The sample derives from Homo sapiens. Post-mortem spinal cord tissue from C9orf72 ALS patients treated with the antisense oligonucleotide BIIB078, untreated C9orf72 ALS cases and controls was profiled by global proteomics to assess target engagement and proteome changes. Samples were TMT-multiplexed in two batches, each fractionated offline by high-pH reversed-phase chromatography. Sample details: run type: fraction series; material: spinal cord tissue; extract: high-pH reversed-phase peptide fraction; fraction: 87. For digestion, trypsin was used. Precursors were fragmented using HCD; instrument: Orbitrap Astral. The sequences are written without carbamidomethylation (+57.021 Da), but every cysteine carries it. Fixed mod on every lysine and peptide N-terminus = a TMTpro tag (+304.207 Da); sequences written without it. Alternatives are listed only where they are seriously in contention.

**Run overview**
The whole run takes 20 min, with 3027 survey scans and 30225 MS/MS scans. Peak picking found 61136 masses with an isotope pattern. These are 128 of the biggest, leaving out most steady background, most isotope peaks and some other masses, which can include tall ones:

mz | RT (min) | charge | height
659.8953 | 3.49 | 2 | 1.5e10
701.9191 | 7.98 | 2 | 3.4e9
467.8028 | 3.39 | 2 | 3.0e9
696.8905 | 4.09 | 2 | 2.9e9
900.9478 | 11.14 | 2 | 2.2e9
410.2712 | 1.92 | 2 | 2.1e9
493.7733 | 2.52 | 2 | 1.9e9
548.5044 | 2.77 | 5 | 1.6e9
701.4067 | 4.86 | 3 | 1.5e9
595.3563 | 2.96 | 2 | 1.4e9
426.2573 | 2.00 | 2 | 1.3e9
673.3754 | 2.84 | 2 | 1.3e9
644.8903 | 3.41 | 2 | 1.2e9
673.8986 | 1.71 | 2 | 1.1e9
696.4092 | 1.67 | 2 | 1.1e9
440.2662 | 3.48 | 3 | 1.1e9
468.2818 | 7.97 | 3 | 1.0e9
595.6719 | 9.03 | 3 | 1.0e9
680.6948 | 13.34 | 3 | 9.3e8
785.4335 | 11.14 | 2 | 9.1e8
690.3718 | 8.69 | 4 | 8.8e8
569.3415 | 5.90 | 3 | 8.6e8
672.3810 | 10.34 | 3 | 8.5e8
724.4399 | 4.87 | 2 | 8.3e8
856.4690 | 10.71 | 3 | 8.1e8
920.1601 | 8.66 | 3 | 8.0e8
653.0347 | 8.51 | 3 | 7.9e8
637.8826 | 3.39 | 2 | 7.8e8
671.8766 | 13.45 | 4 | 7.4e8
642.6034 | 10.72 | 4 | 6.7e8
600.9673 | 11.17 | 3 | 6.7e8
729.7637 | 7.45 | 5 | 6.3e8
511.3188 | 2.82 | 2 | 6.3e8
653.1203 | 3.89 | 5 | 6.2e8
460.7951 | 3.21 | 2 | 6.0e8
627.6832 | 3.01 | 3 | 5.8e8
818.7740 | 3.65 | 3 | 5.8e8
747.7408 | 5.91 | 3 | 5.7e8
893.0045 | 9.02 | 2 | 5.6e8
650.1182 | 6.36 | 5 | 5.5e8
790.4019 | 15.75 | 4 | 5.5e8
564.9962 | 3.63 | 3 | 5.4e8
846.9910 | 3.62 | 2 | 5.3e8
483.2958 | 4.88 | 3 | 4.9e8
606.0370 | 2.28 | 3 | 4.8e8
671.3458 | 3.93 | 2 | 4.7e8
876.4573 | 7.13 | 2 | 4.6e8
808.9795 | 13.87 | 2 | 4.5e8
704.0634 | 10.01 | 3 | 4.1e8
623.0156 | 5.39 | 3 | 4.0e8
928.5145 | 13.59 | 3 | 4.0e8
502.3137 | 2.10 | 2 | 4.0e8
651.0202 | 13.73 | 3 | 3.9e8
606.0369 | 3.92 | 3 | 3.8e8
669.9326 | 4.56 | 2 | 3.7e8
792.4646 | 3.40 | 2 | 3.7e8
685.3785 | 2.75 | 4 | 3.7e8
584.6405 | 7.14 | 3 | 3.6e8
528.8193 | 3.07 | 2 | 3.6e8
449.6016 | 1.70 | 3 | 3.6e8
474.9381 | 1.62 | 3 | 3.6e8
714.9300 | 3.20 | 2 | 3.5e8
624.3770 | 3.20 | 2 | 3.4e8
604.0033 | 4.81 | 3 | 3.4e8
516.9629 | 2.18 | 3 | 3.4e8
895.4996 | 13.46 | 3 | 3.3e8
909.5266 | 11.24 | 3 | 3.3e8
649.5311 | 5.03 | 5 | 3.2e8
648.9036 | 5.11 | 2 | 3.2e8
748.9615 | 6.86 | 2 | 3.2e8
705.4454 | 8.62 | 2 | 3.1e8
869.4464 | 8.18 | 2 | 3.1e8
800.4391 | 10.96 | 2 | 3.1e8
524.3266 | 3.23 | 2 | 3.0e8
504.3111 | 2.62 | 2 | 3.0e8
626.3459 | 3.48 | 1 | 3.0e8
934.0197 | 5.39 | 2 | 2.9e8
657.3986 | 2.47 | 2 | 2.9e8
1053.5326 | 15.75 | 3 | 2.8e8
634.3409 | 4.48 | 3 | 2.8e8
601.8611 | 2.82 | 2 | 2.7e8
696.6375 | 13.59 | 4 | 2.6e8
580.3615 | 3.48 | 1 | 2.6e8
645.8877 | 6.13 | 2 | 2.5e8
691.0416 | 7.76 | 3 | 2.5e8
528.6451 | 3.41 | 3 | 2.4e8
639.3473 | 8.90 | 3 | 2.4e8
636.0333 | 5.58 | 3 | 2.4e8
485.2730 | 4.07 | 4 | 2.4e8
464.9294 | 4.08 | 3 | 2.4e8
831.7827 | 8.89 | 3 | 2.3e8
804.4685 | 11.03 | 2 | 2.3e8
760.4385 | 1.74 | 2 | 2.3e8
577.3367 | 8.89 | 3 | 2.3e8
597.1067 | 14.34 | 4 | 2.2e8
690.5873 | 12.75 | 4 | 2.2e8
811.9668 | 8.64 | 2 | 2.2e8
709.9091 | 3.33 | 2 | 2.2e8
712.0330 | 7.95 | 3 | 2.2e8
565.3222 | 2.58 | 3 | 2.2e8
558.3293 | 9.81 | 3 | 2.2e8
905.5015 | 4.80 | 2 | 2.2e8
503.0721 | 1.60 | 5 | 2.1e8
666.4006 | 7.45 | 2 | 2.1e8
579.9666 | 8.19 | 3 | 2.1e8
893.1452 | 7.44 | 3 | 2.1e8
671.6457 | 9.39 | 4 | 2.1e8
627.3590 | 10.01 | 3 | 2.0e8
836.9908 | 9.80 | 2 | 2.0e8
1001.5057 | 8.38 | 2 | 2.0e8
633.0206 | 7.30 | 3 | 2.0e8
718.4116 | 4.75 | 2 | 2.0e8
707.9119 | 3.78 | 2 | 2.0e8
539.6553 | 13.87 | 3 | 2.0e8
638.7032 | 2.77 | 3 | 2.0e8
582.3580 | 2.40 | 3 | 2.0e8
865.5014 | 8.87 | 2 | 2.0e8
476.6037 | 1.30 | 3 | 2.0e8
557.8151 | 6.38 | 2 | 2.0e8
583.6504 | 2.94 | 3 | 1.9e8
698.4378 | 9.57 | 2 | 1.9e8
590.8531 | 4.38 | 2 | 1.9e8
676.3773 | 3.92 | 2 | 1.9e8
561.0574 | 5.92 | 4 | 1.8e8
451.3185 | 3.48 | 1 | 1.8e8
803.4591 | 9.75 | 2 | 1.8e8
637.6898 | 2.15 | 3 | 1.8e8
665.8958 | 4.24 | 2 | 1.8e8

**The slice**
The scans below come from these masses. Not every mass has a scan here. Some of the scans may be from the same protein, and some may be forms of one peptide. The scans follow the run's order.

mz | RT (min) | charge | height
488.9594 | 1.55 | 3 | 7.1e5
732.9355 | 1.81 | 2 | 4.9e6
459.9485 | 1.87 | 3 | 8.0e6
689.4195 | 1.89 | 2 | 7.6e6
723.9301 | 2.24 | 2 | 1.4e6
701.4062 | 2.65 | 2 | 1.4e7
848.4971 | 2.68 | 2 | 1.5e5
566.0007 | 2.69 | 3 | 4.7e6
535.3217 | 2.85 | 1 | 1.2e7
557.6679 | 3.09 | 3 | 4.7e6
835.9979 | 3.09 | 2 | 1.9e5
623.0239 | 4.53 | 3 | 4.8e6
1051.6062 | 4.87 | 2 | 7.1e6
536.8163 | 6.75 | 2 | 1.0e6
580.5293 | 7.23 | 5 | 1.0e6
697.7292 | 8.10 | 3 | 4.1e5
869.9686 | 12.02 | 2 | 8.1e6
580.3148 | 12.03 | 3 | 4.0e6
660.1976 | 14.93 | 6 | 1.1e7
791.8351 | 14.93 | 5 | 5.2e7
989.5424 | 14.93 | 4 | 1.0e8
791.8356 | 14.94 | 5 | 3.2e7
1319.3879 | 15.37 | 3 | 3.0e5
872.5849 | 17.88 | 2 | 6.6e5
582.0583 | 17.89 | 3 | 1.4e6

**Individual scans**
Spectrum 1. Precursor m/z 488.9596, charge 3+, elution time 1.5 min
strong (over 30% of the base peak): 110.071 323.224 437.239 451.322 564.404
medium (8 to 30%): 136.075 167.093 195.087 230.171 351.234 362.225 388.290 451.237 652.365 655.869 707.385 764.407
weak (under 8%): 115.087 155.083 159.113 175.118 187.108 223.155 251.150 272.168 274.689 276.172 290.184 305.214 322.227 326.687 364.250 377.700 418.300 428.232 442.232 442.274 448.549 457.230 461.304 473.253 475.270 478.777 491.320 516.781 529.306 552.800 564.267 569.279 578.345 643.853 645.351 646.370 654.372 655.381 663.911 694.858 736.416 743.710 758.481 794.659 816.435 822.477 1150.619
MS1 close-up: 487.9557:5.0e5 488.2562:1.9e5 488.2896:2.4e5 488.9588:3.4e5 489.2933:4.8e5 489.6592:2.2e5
Potential peptides:
1) SVSEGHLK (confident)
Peak assignments: 451.322 y1, 564.404 y2, 351.234 y3 2+, 758.481 y4, 491.320 b2, 578.345 b3, 707.385 b4, 764.407 b5, 451.237 b6 2+, 478.777 y6-H2O 2+, 442.232 b6-H2O 2+, 364.250 a1, 736.416 a5, 159.113 int. VS-CO, 167.093 int. GH-CO, 187.108 int. VS, 195.087 int. GH, 223.155 int. HL-CO, 251.150 int. HL, 110.071 Imm-H, 305.214 tag ion

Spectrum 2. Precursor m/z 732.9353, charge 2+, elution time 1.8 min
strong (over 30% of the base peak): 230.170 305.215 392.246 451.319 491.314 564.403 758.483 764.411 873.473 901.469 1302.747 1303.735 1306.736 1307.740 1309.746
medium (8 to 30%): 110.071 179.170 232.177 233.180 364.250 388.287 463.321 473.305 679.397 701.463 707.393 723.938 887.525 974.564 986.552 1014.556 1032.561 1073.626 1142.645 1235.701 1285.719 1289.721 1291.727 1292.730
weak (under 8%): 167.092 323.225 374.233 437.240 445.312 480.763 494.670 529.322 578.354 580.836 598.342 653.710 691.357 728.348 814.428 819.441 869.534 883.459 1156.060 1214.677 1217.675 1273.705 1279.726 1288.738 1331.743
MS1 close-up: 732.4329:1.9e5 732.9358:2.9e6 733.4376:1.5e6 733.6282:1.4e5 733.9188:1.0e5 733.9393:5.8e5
The same neutral mass as scan 1, in a different charge state and at about the same time. Shared peaks include that scan's b2, b4, b5, y1, y2 and y4.
Potential peptides:
1) SVSEGHLK (confident)
Peak assignments: 451.319 y1, 564.403 y2, 701.463 y3, 758.483 y4, 887.525 y5, 974.564 y6, 1073.626 y7, 392.246 b1, 491.314 b2, 707.393 b4, 764.411 b5, 901.469 b6, 1014.556 b7, 473.305 b2-H2O, 883.459 b6-H2O, 364.250 a1, 463.321 a2, 679.397 a4, 873.473 a6, 986.552 a7, 723.938 parent-H2O 2+, 110.071 Imm-H, 305.215 tag ion

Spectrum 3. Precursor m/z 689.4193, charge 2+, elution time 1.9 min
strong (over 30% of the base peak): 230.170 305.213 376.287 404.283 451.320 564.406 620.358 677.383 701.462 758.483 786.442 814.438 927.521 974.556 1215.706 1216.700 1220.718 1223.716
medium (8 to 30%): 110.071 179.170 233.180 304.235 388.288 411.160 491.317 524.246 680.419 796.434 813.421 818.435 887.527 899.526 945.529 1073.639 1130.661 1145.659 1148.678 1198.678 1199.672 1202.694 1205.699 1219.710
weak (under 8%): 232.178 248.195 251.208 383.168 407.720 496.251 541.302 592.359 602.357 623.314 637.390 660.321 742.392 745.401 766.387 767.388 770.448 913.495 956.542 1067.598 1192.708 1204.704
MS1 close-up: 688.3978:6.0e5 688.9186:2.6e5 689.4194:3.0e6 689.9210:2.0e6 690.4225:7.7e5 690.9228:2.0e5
Compared with scan 2, this peptide measures about 87.03 Da lighter. The peaks in common include that scan's y1, y2, y3, y4, y5 and y6. Moved by the same mass: scan 2's b2 to 404.283 (b1 here), b4 to 620.358 (b3 here), b5 to 677.383 (b4 here), b6 to 814.438 (b5 here), b7 to 927.521 (b6 here).
Potential peptides:
1) VSEGHLK (confident)
Peak assignments: 451.320 y1, 564.406 y2, 701.462 y3, 758.483 y4, 887.527 y5, 974.556 y6, 404.283 b1, 491.317 b2, 620.358 b3, 677.383 b4, 814.438 b5, 407.720 b5 2+, 927.521 b6, 956.542 y6-H2O, 796.434 b5-H2O, 376.287 a1, 592.359 a3, 786.442 a5, 899.526 a6, 680.419 parent-H2O 2+, 411.160 int. SEGH, 110.071 Imm-H, 305.213 tag ion

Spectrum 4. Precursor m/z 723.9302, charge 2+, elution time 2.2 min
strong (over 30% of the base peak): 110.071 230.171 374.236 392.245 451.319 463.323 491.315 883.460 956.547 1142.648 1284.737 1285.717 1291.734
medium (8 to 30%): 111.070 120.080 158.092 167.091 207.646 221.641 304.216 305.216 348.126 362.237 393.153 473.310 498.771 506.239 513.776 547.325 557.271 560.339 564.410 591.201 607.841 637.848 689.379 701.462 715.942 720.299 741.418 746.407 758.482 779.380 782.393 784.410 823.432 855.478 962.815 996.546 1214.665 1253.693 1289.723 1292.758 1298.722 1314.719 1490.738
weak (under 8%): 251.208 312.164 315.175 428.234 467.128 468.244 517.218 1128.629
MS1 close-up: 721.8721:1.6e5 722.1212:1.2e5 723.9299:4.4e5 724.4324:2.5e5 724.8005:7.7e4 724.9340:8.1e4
Relative to scan 2, this peptide measures about 18.01 Da lighter. Recurring here: that scan's b1, b2, y1, y2, y3 and y4. Shifted by that mass: scan 2's b4 to 689.379, b5 to 746.407, b6 to 883.460, b7 to 996.546, y6 to 956.547.
Potential peptides:
1) SVS(-18.01)EGHLK (likely)
2) SVSE(-18.01)GHLK (unlikely)
Too few site-determining ions to place the modification firmly.
Peak assignments for the first candidate: 451.319 y1, 564.410 y2, 701.462 y3, 758.482 y4, 956.547 y6, 392.245 b1, 491.315 b2, 560.339 b3, 689.379 b4, 746.407 b5, 883.460 b6, 996.546 b7, 498.771 b7 2+, 473.310 b2-H2O, 463.323 a2, 393.153 int. S(-18.01)EGH, 110.071 Imm-H, 305.216 tag ion

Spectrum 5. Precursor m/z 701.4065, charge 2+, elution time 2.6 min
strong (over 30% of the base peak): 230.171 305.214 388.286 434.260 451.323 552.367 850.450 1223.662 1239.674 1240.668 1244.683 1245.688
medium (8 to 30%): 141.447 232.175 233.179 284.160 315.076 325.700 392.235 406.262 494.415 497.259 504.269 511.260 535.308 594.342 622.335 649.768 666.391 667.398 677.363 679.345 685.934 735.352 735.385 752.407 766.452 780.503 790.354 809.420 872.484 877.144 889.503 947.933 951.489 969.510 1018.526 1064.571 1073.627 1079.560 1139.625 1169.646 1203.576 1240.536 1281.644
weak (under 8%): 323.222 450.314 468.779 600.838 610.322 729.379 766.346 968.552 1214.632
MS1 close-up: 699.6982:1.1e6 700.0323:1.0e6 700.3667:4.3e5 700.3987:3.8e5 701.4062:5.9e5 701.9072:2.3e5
Potential peptides:
1) ETSLDTK (confident)
Peak assignments: 451.323 y1, 552.367 y2, 667.398 y3, 968.552 y6, 434.260 b1, 535.308 b2, 622.335 b3, 850.450 b5, 951.489 b6, 406.262 a1, 594.342 a3, 305.214 tag ion

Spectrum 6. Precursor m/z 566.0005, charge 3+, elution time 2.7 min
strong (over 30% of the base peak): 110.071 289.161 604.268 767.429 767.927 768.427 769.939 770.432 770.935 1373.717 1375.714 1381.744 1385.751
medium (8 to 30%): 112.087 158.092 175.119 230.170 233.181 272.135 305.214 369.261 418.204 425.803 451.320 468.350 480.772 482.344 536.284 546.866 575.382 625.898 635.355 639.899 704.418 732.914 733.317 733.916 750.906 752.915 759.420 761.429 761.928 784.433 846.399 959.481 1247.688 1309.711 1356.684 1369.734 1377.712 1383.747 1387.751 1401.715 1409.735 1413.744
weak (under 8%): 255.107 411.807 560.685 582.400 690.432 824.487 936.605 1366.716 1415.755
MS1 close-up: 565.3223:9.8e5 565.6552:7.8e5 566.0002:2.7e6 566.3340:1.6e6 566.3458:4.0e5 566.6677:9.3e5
Potential peptides:
1) KLLEGEENR (confident)
Peak assignments: 175.119 y1, 289.161 y2, 418.204 y3, 604.268 y5, 733.317 y6, 846.399 y7, 959.481 y8, 369.261 b1 2+, 425.803 b2 2+, 482.344 b3 2+, 546.866 b4 2+, 575.382 b5 2+, 639.899 b6 2+, 704.418 b7 2+, 158.092 y1-NH3, 272.135 y2-NH3, 112.087 Imm-R-NH3, 305.214 tag ion

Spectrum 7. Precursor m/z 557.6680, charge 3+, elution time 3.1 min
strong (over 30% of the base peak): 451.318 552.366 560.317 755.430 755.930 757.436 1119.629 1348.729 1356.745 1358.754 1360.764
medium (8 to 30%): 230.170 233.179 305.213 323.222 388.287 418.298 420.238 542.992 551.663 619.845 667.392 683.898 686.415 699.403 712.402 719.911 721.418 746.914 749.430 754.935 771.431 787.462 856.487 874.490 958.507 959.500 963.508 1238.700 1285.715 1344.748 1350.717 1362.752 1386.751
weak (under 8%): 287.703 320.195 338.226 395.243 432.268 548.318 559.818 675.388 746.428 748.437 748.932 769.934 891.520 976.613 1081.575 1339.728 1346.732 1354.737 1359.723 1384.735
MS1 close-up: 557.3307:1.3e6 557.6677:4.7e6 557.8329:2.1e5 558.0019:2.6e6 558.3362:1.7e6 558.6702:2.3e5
Relative to scan 5, this peptide measures about 269.18 Da heavier. Recurring here: that scan's y1, y2 and y3. Shifted by that mass: that scan's b3 to 891.520 (b5 here), b5 to 1119.629 (b7 here).
Potential peptides:
1) IRETSLDTK (confident)
Peak assignments: 451.318 y1, 552.366 y2, 667.392 y3, 418.298 b1, 287.703 b2 2+, 891.520 b5, 1119.629 b7, 560.317 b7 2+, 686.415 b3-NH3, 787.462 b4-NH3, 874.490 b5-NH3, 551.663 parent-H2O 3+, 305.213 tag ion

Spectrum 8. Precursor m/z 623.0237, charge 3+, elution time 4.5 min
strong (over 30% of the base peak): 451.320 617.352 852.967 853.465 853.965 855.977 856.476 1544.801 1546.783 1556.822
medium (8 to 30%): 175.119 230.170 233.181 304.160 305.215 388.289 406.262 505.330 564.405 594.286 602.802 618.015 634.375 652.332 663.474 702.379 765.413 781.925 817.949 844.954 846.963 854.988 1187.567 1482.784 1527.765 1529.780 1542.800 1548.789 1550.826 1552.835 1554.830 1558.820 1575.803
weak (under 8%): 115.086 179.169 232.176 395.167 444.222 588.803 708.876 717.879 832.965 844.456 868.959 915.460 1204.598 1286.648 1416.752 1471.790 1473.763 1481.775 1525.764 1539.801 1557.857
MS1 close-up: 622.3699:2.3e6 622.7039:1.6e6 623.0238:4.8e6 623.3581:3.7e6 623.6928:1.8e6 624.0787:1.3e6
Potential peptides:
1) TVEMRD(-18.01)GEVIK (possible)
2) TVEMRDGE(-18.01)VIK (unlikely)
Too few site-determining ions to place the modification firmly.
Peak assignments for the first candidate: 451.320 y1, 564.405 y2, 663.474 y3, 617.352 y8 2+, 406.262 b1, 505.330 b2, 634.375 b3, 765.413 b4, 1204.598 b8, 602.802 b8 2+, 652.332 b9 2+, 1416.752 b10, 708.876 b10 2+, 1187.567 b8-NH3, 594.286 b8-NH3 2+, 1286.648 b9-NH3, 305.215 tag ion

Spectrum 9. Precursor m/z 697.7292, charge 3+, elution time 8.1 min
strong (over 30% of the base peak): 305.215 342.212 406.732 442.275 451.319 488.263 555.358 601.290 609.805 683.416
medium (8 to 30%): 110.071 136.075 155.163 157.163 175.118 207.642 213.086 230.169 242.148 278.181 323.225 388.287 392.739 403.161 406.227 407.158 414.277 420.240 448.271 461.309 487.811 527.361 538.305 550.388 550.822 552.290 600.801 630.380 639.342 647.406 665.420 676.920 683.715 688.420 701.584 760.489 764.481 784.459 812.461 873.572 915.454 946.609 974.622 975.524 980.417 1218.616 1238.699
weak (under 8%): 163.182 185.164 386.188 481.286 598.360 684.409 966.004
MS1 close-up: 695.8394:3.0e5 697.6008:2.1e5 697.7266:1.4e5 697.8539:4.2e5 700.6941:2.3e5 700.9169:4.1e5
Potential peptides:
1) HLQEYQDLLN(-17.03)VK (likely)
Peak assignments: 451.319 y1, 550.388 y2, 647.406 y3, 760.489 y4, 873.572 y5, 442.275 b1, 555.358 b2, 278.181 b2 2+, 683.416 b3, 342.212 b3 2+, 812.461 b4, 406.732 b4 2+, 975.524 b5, 488.263 b5 2+, 552.290 b6 2+, 1218.616 b7, 609.805 b7 2+, 630.380 y3-NH3, 600.801 b7-H2O 2+, 601.290 b7-NH3 2+, 414.277 a1, 527.361 a2, 784.459 a4, 242.148 int. LQ, 407.158 int. YQD, 110.071 Imm-H, 136.075 Imm-Y, 305.215 tag ion

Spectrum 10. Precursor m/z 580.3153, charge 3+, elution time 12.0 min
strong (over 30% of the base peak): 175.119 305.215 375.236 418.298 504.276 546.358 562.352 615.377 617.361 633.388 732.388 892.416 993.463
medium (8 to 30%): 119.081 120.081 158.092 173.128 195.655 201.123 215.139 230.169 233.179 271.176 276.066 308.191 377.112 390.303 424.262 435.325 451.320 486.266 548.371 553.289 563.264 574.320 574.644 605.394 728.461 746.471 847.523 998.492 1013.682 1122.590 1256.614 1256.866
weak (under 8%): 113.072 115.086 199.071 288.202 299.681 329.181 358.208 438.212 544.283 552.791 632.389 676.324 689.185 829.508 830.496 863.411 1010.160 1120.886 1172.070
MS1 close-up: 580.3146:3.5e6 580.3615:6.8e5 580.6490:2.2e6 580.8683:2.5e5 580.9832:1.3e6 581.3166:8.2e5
Potential peptides:
1) LQSLTCDLESLR (confident)
Peak assignments: 175.119 y1, 288.202 y2, 375.236 y3, 504.276 y4, 617.361 y5, 732.388 y6, 892.416 y7, 993.463 y8, 418.298 b1, 546.358 b2, 633.388 b3, 746.471 b4, 847.523 b5, 158.092 y1-NH3, 271.176 y2-NH3, 358.208 y3-NH3, 486.266 y4-H2O, 615.377 b3-H2O, 728.461 b4-H2O, 829.508 b5-H2O, 830.496 b5-NH3, 390.303 a1, 605.394 a3, 574.644 parent-NH3 3+, 173.128 int. SL-CO, 201.123 int. SL, 215.139 int. LT, 276.066 int. CD, 329.181 int. QSL, 377.112 int. TCD, 305.215 tag ion

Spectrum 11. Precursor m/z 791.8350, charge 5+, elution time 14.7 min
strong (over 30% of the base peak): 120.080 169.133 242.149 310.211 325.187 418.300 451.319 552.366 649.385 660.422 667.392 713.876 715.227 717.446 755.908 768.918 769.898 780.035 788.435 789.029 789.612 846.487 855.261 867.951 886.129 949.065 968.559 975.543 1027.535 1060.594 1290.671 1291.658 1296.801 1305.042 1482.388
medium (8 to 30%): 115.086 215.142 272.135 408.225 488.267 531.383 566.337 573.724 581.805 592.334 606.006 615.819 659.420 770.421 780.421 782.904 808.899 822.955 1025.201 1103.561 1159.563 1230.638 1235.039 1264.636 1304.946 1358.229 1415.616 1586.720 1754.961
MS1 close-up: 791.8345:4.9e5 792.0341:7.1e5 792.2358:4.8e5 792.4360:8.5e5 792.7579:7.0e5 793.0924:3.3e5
Potential peptides:
1) LLEGEENRITIPVQTFSN(+0.98)LQIRETSLDTK via the M+1 peak (unlikely)
2) LLEGEEN(+0.98)RITIPVQTFSNLQIRETSLDTK via the M+1 peak (unlikely)
3) LLEGEENRITIPVQ(+0.98)TFSNLQIRETSLDTK via the M+1 peak (unlikely)
4) LLEGEENRITIPVQTFSNLQ(+0.98)IRETSLDTK via the M+1 peak (unlikely)
Peak assignments for the first candidate: 451.319 y1, 552.366 y2, 667.392 y3, 968.559 y6, 418.300 b1, 531.383 b2, 660.422 b3, 717.446 b4, 846.487 b5, 649.385 y3-H2O, 310.211 int. IPV, 325.187 int. PVQ, 120.080 Imm-F

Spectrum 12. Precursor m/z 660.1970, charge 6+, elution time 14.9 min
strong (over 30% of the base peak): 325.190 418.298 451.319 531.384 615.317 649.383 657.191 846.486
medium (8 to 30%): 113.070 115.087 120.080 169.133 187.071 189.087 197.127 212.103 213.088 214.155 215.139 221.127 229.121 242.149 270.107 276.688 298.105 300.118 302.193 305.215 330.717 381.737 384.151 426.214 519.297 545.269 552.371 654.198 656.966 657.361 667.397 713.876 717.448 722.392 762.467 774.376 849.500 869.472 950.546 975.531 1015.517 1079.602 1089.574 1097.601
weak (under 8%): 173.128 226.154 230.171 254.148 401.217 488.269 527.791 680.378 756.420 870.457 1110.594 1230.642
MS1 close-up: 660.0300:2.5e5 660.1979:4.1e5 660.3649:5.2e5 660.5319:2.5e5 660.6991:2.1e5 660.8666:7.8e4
Potential peptides:
1) LLEGEENRITIPVQTFSN(+0.98)LQIRETSLDTK via the M+2 peak (unlikely)
2) LLEGEEN(+0.98)RITIPVQTFSNLQIRETSLDTK via the M+2 peak (unlikely)
3) LLEGEENRITIPVQ(+0.98)TFSNLQIRETSLDTK via the M+2 peak (unlikely)
4) LLEGEENRITIPVQTFSNLQ(+0.98)IRETSLDTK via the M+2 peak (unlikely)
Peak assignments for the first candidate: 451.319 y1, 552.371 y2, 276.688 y2 2+, 667.397 y3, 1097.601 y7, 418.298 b1, 531.384 b2, 717.448 b4, 846.486 b5, 975.531 b6, 1089.574 b7, 649.383 y3-H2O, 762.467 y4-H2O, 381.737 y4-H2O 2+, 849.500 y5-H2O, 950.546 y6-H2O, 169.133 int. PV-CO, 187.071 int. EG, 189.087 int. TS, 197.127 int. PV, 214.155 int. LQ-CO, 215.139 int. IT, 229.121 int. N(+0.98)L, 242.149 int. LQ, 120.080 Imm-F, 305.215 tag ion

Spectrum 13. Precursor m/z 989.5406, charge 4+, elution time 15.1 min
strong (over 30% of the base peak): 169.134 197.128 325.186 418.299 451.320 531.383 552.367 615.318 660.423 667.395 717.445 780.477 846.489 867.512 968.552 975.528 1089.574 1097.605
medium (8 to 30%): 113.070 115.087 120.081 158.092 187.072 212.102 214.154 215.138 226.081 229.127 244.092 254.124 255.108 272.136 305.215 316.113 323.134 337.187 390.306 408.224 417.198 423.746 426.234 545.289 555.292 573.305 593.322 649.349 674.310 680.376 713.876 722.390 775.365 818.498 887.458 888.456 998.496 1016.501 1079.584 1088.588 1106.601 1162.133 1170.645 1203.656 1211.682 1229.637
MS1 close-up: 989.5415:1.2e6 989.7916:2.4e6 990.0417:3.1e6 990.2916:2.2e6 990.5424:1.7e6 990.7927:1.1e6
Potential peptides:
1) LLEGEENRITIPVQTFSN(+0.98)LQIRETSLDTK via the M+1 peak (unlikely)
2) LLEGEEN(+0.98)RITIPVQTFSNLQIRETSLDTK via the M+1 peak (unlikely)
3) LLEGEENRITIPVQ(+0.98)TFSNLQIRETSLDTK via the M+1 peak (unlikely)
4) LLEGEENRITIPVQTFSNLQIRETSLDTK via the M+2 peak (unlikely)
The 1 Da shift has two readings: isotope or deamidation.
Peak assignments for the first candidate: 451.320 y1, 552.367 y2, 667.395 y3, 780.477 y4, 867.512 y5, 968.552 y6, 1097.605 y7, 418.299 b1, 531.383 b2, 660.423 b3, 717.445 b4, 846.489 b5, 975.528 b6, 1089.574 b7, 1079.584 y7-H2O, 390.306 a1, 818.498 a5, 169.134 int. PV-CO, 187.072 int. EG, 197.128 int. PV, 215.138 int. IT, 226.081 int. EN-H2O, 244.092 int. EN, 316.113 int. EGE, 325.186 int. PVQ, 417.198 int. TSLD, 426.234 int. PVQT, 573.305 int. PVQTF, 120.081 Imm-F, 305.215 tag ion

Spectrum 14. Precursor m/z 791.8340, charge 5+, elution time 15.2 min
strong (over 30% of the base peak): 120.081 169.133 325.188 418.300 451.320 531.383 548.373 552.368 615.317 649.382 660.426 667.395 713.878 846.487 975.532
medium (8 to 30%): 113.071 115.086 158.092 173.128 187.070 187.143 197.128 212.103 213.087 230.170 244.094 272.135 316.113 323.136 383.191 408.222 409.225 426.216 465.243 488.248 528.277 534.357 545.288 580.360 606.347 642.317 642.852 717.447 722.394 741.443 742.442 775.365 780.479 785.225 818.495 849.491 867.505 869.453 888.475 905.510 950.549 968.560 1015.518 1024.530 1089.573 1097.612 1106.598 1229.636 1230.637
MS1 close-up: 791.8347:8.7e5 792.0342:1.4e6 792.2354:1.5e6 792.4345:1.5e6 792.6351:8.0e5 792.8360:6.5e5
Potential peptides:
1) LLEGEENRITIPVQTFSN(+0.98)LQIRETSLDTK via the M+1 peak (possible)
2) LLEGEENRITIPVQTFSNLQ(+0.98)IRETSLDTK via the M+1 peak (unlikely)
3) LLEGEENRITIPVQ(+0.98)TFSNLQIRETSLDTK via the M+1 peak (unlikely)
4) LLEGEENRITIPVQTFSNLQIRETSLDTK via the M+2 peak (unlikely)
The 1 Da shift has two readings: isotope or deamidation.
Peak assignments for the first candidate: 451.320 y1, 552.368 y2, 667.395 y3, 780.479 y4, 867.505 y5, 968.560 y6, 1097.612 y7, 418.300 b1, 531.383 b2, 660.426 b3, 717.447 b4, 846.487 b5, 975.532 b6, 1089.573 b7, 534.357 y2-H2O, 649.382 y3-H2O, 950.549 y6-H2O, 818.495 a5, 169.133 int. PV-CO, 187.070 int. EG, 197.128 int. PV, 244.094 int. EN, 316.113 int. EGE, 325.188 int. PVQ, 120.081 Imm-F

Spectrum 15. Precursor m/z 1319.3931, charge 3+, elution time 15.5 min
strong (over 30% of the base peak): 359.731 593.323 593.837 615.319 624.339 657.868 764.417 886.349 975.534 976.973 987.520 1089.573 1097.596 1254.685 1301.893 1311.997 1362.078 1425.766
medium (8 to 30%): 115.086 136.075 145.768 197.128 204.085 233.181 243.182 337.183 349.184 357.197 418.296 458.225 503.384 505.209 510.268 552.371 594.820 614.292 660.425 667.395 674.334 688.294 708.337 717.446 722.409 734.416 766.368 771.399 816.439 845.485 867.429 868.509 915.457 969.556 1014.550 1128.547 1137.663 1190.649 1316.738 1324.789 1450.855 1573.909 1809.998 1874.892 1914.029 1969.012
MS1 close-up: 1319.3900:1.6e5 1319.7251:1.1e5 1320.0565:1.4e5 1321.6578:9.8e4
Potential peptides:
1) LLEGEENRITIPVQTFSN(+0.98)LQIRETSLDTK via the M+2 peak (possible)
2) LLEGEENRITIPVQTFSNLQ(+0.98)IRETSLDTK via the M+2 peak (unlikely)
3) LLEGEENRITIPVQ(+0.98)TFSNLQIRETSLDTK via the M+2 peak (unlikely)
Peak assignments for the first candidate: 552.371 y2, 667.395 y3, 1097.596 y7, 1809.998 y13, 418.296 b1, 660.425 b3, 717.446 b4, 975.534 b6, 1089.573 b7, 503.384 a2

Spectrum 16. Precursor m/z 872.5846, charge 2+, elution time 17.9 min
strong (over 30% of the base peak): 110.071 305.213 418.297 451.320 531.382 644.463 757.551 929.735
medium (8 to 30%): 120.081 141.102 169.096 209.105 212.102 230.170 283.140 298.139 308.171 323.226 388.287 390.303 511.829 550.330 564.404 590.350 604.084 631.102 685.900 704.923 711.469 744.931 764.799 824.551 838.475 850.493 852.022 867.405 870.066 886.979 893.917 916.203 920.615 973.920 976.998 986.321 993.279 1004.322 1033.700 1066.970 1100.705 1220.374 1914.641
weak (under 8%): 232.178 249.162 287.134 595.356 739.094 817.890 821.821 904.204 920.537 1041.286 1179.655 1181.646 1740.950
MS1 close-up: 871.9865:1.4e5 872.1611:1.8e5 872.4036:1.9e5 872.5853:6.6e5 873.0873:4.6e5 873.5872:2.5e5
Potential peptides:
1) IILLYIFLK (confident)
Peak assignments: 451.320 y1, 564.404 y2, 711.469 y3, 824.551 y4, 1100.705 y6, 418.297 b1, 531.382 b2, 644.463 b3, 757.551 b4, 920.615 b5, 1033.700 b6, 390.303 a1, 120.081 Imm-F, 305.213 tag ion

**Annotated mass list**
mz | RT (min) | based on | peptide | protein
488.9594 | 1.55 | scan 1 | SVSEGHLK | GFAP
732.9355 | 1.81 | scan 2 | SVSEGHLK | GFAP
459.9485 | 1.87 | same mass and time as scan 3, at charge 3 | VSEGHLK | GFAP
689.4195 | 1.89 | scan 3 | VSEGHLK | GFAP
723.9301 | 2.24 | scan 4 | SVS(-18.01)EGHLK (site uncertain) | GFAP
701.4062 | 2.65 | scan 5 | ETSLDTK | GFAP
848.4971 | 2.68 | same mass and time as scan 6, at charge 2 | KLLEGEENR | GFAP
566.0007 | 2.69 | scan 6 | KLLEGEENR | GFAP
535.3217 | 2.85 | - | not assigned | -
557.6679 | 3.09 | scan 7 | IRETSLDTK | GFAP
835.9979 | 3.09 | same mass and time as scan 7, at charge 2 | IRETSLDTK | GFAP
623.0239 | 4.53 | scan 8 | TVEMRD(-18.01)GEVIK (site uncertain) | GFAP
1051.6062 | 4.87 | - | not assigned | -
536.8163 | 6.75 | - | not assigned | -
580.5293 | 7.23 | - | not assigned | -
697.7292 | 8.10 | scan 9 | HLQEYQDLLN(-17.03)VK (uncertain) | GFAP, if the peptide is right
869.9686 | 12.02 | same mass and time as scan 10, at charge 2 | LQSLTCDLESLR | GFAP
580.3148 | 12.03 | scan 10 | LQSLTCDLESLR | GFAP
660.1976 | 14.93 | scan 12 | LLEGEENRITIPVQTFSN(+0.98)LQIRETSLDTK via the M+2 peak (only a guess) | GFAP, if the peptide is right
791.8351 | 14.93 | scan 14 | LLEGEENRITIPVQTFSN(+0.98)LQIRETSLDTK via the M+1 peak (uncertain) | GFAP
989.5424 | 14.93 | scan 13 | LLEGEENRITIPVQTFSN(+0.98)LQIRETSLDTK via the M+1 peak (only a guess) | GFAP, if the peptide is right
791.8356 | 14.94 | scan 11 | LLEGEENRITIPVQTFSN(+0.98)LQIRETSLDTK via the M+1 peak (only a guess) | GFAP, if the peptide is right
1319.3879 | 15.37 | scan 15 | LLEGEENRITIPVQTFSN(+0.98)LQIRETSLDTK via the M+2 peak (only a guess) | GFAP, if the peptide is right
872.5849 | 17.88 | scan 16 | IILLYIFLK | STXBP1
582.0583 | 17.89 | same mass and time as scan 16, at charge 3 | IILLYIFLK | STXBP1

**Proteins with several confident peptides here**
- Scans 1, 2, 3, 4, 5, 6, 7, 8, 10 and 14: 8 peptides of Glial fibrillary acidic protein (GFAP, P14136). These scans cover residues 289-300, 368-405 and 412-422 of its 432 residues. Scans 9, 11, 12, 13 and 15 may belong here too.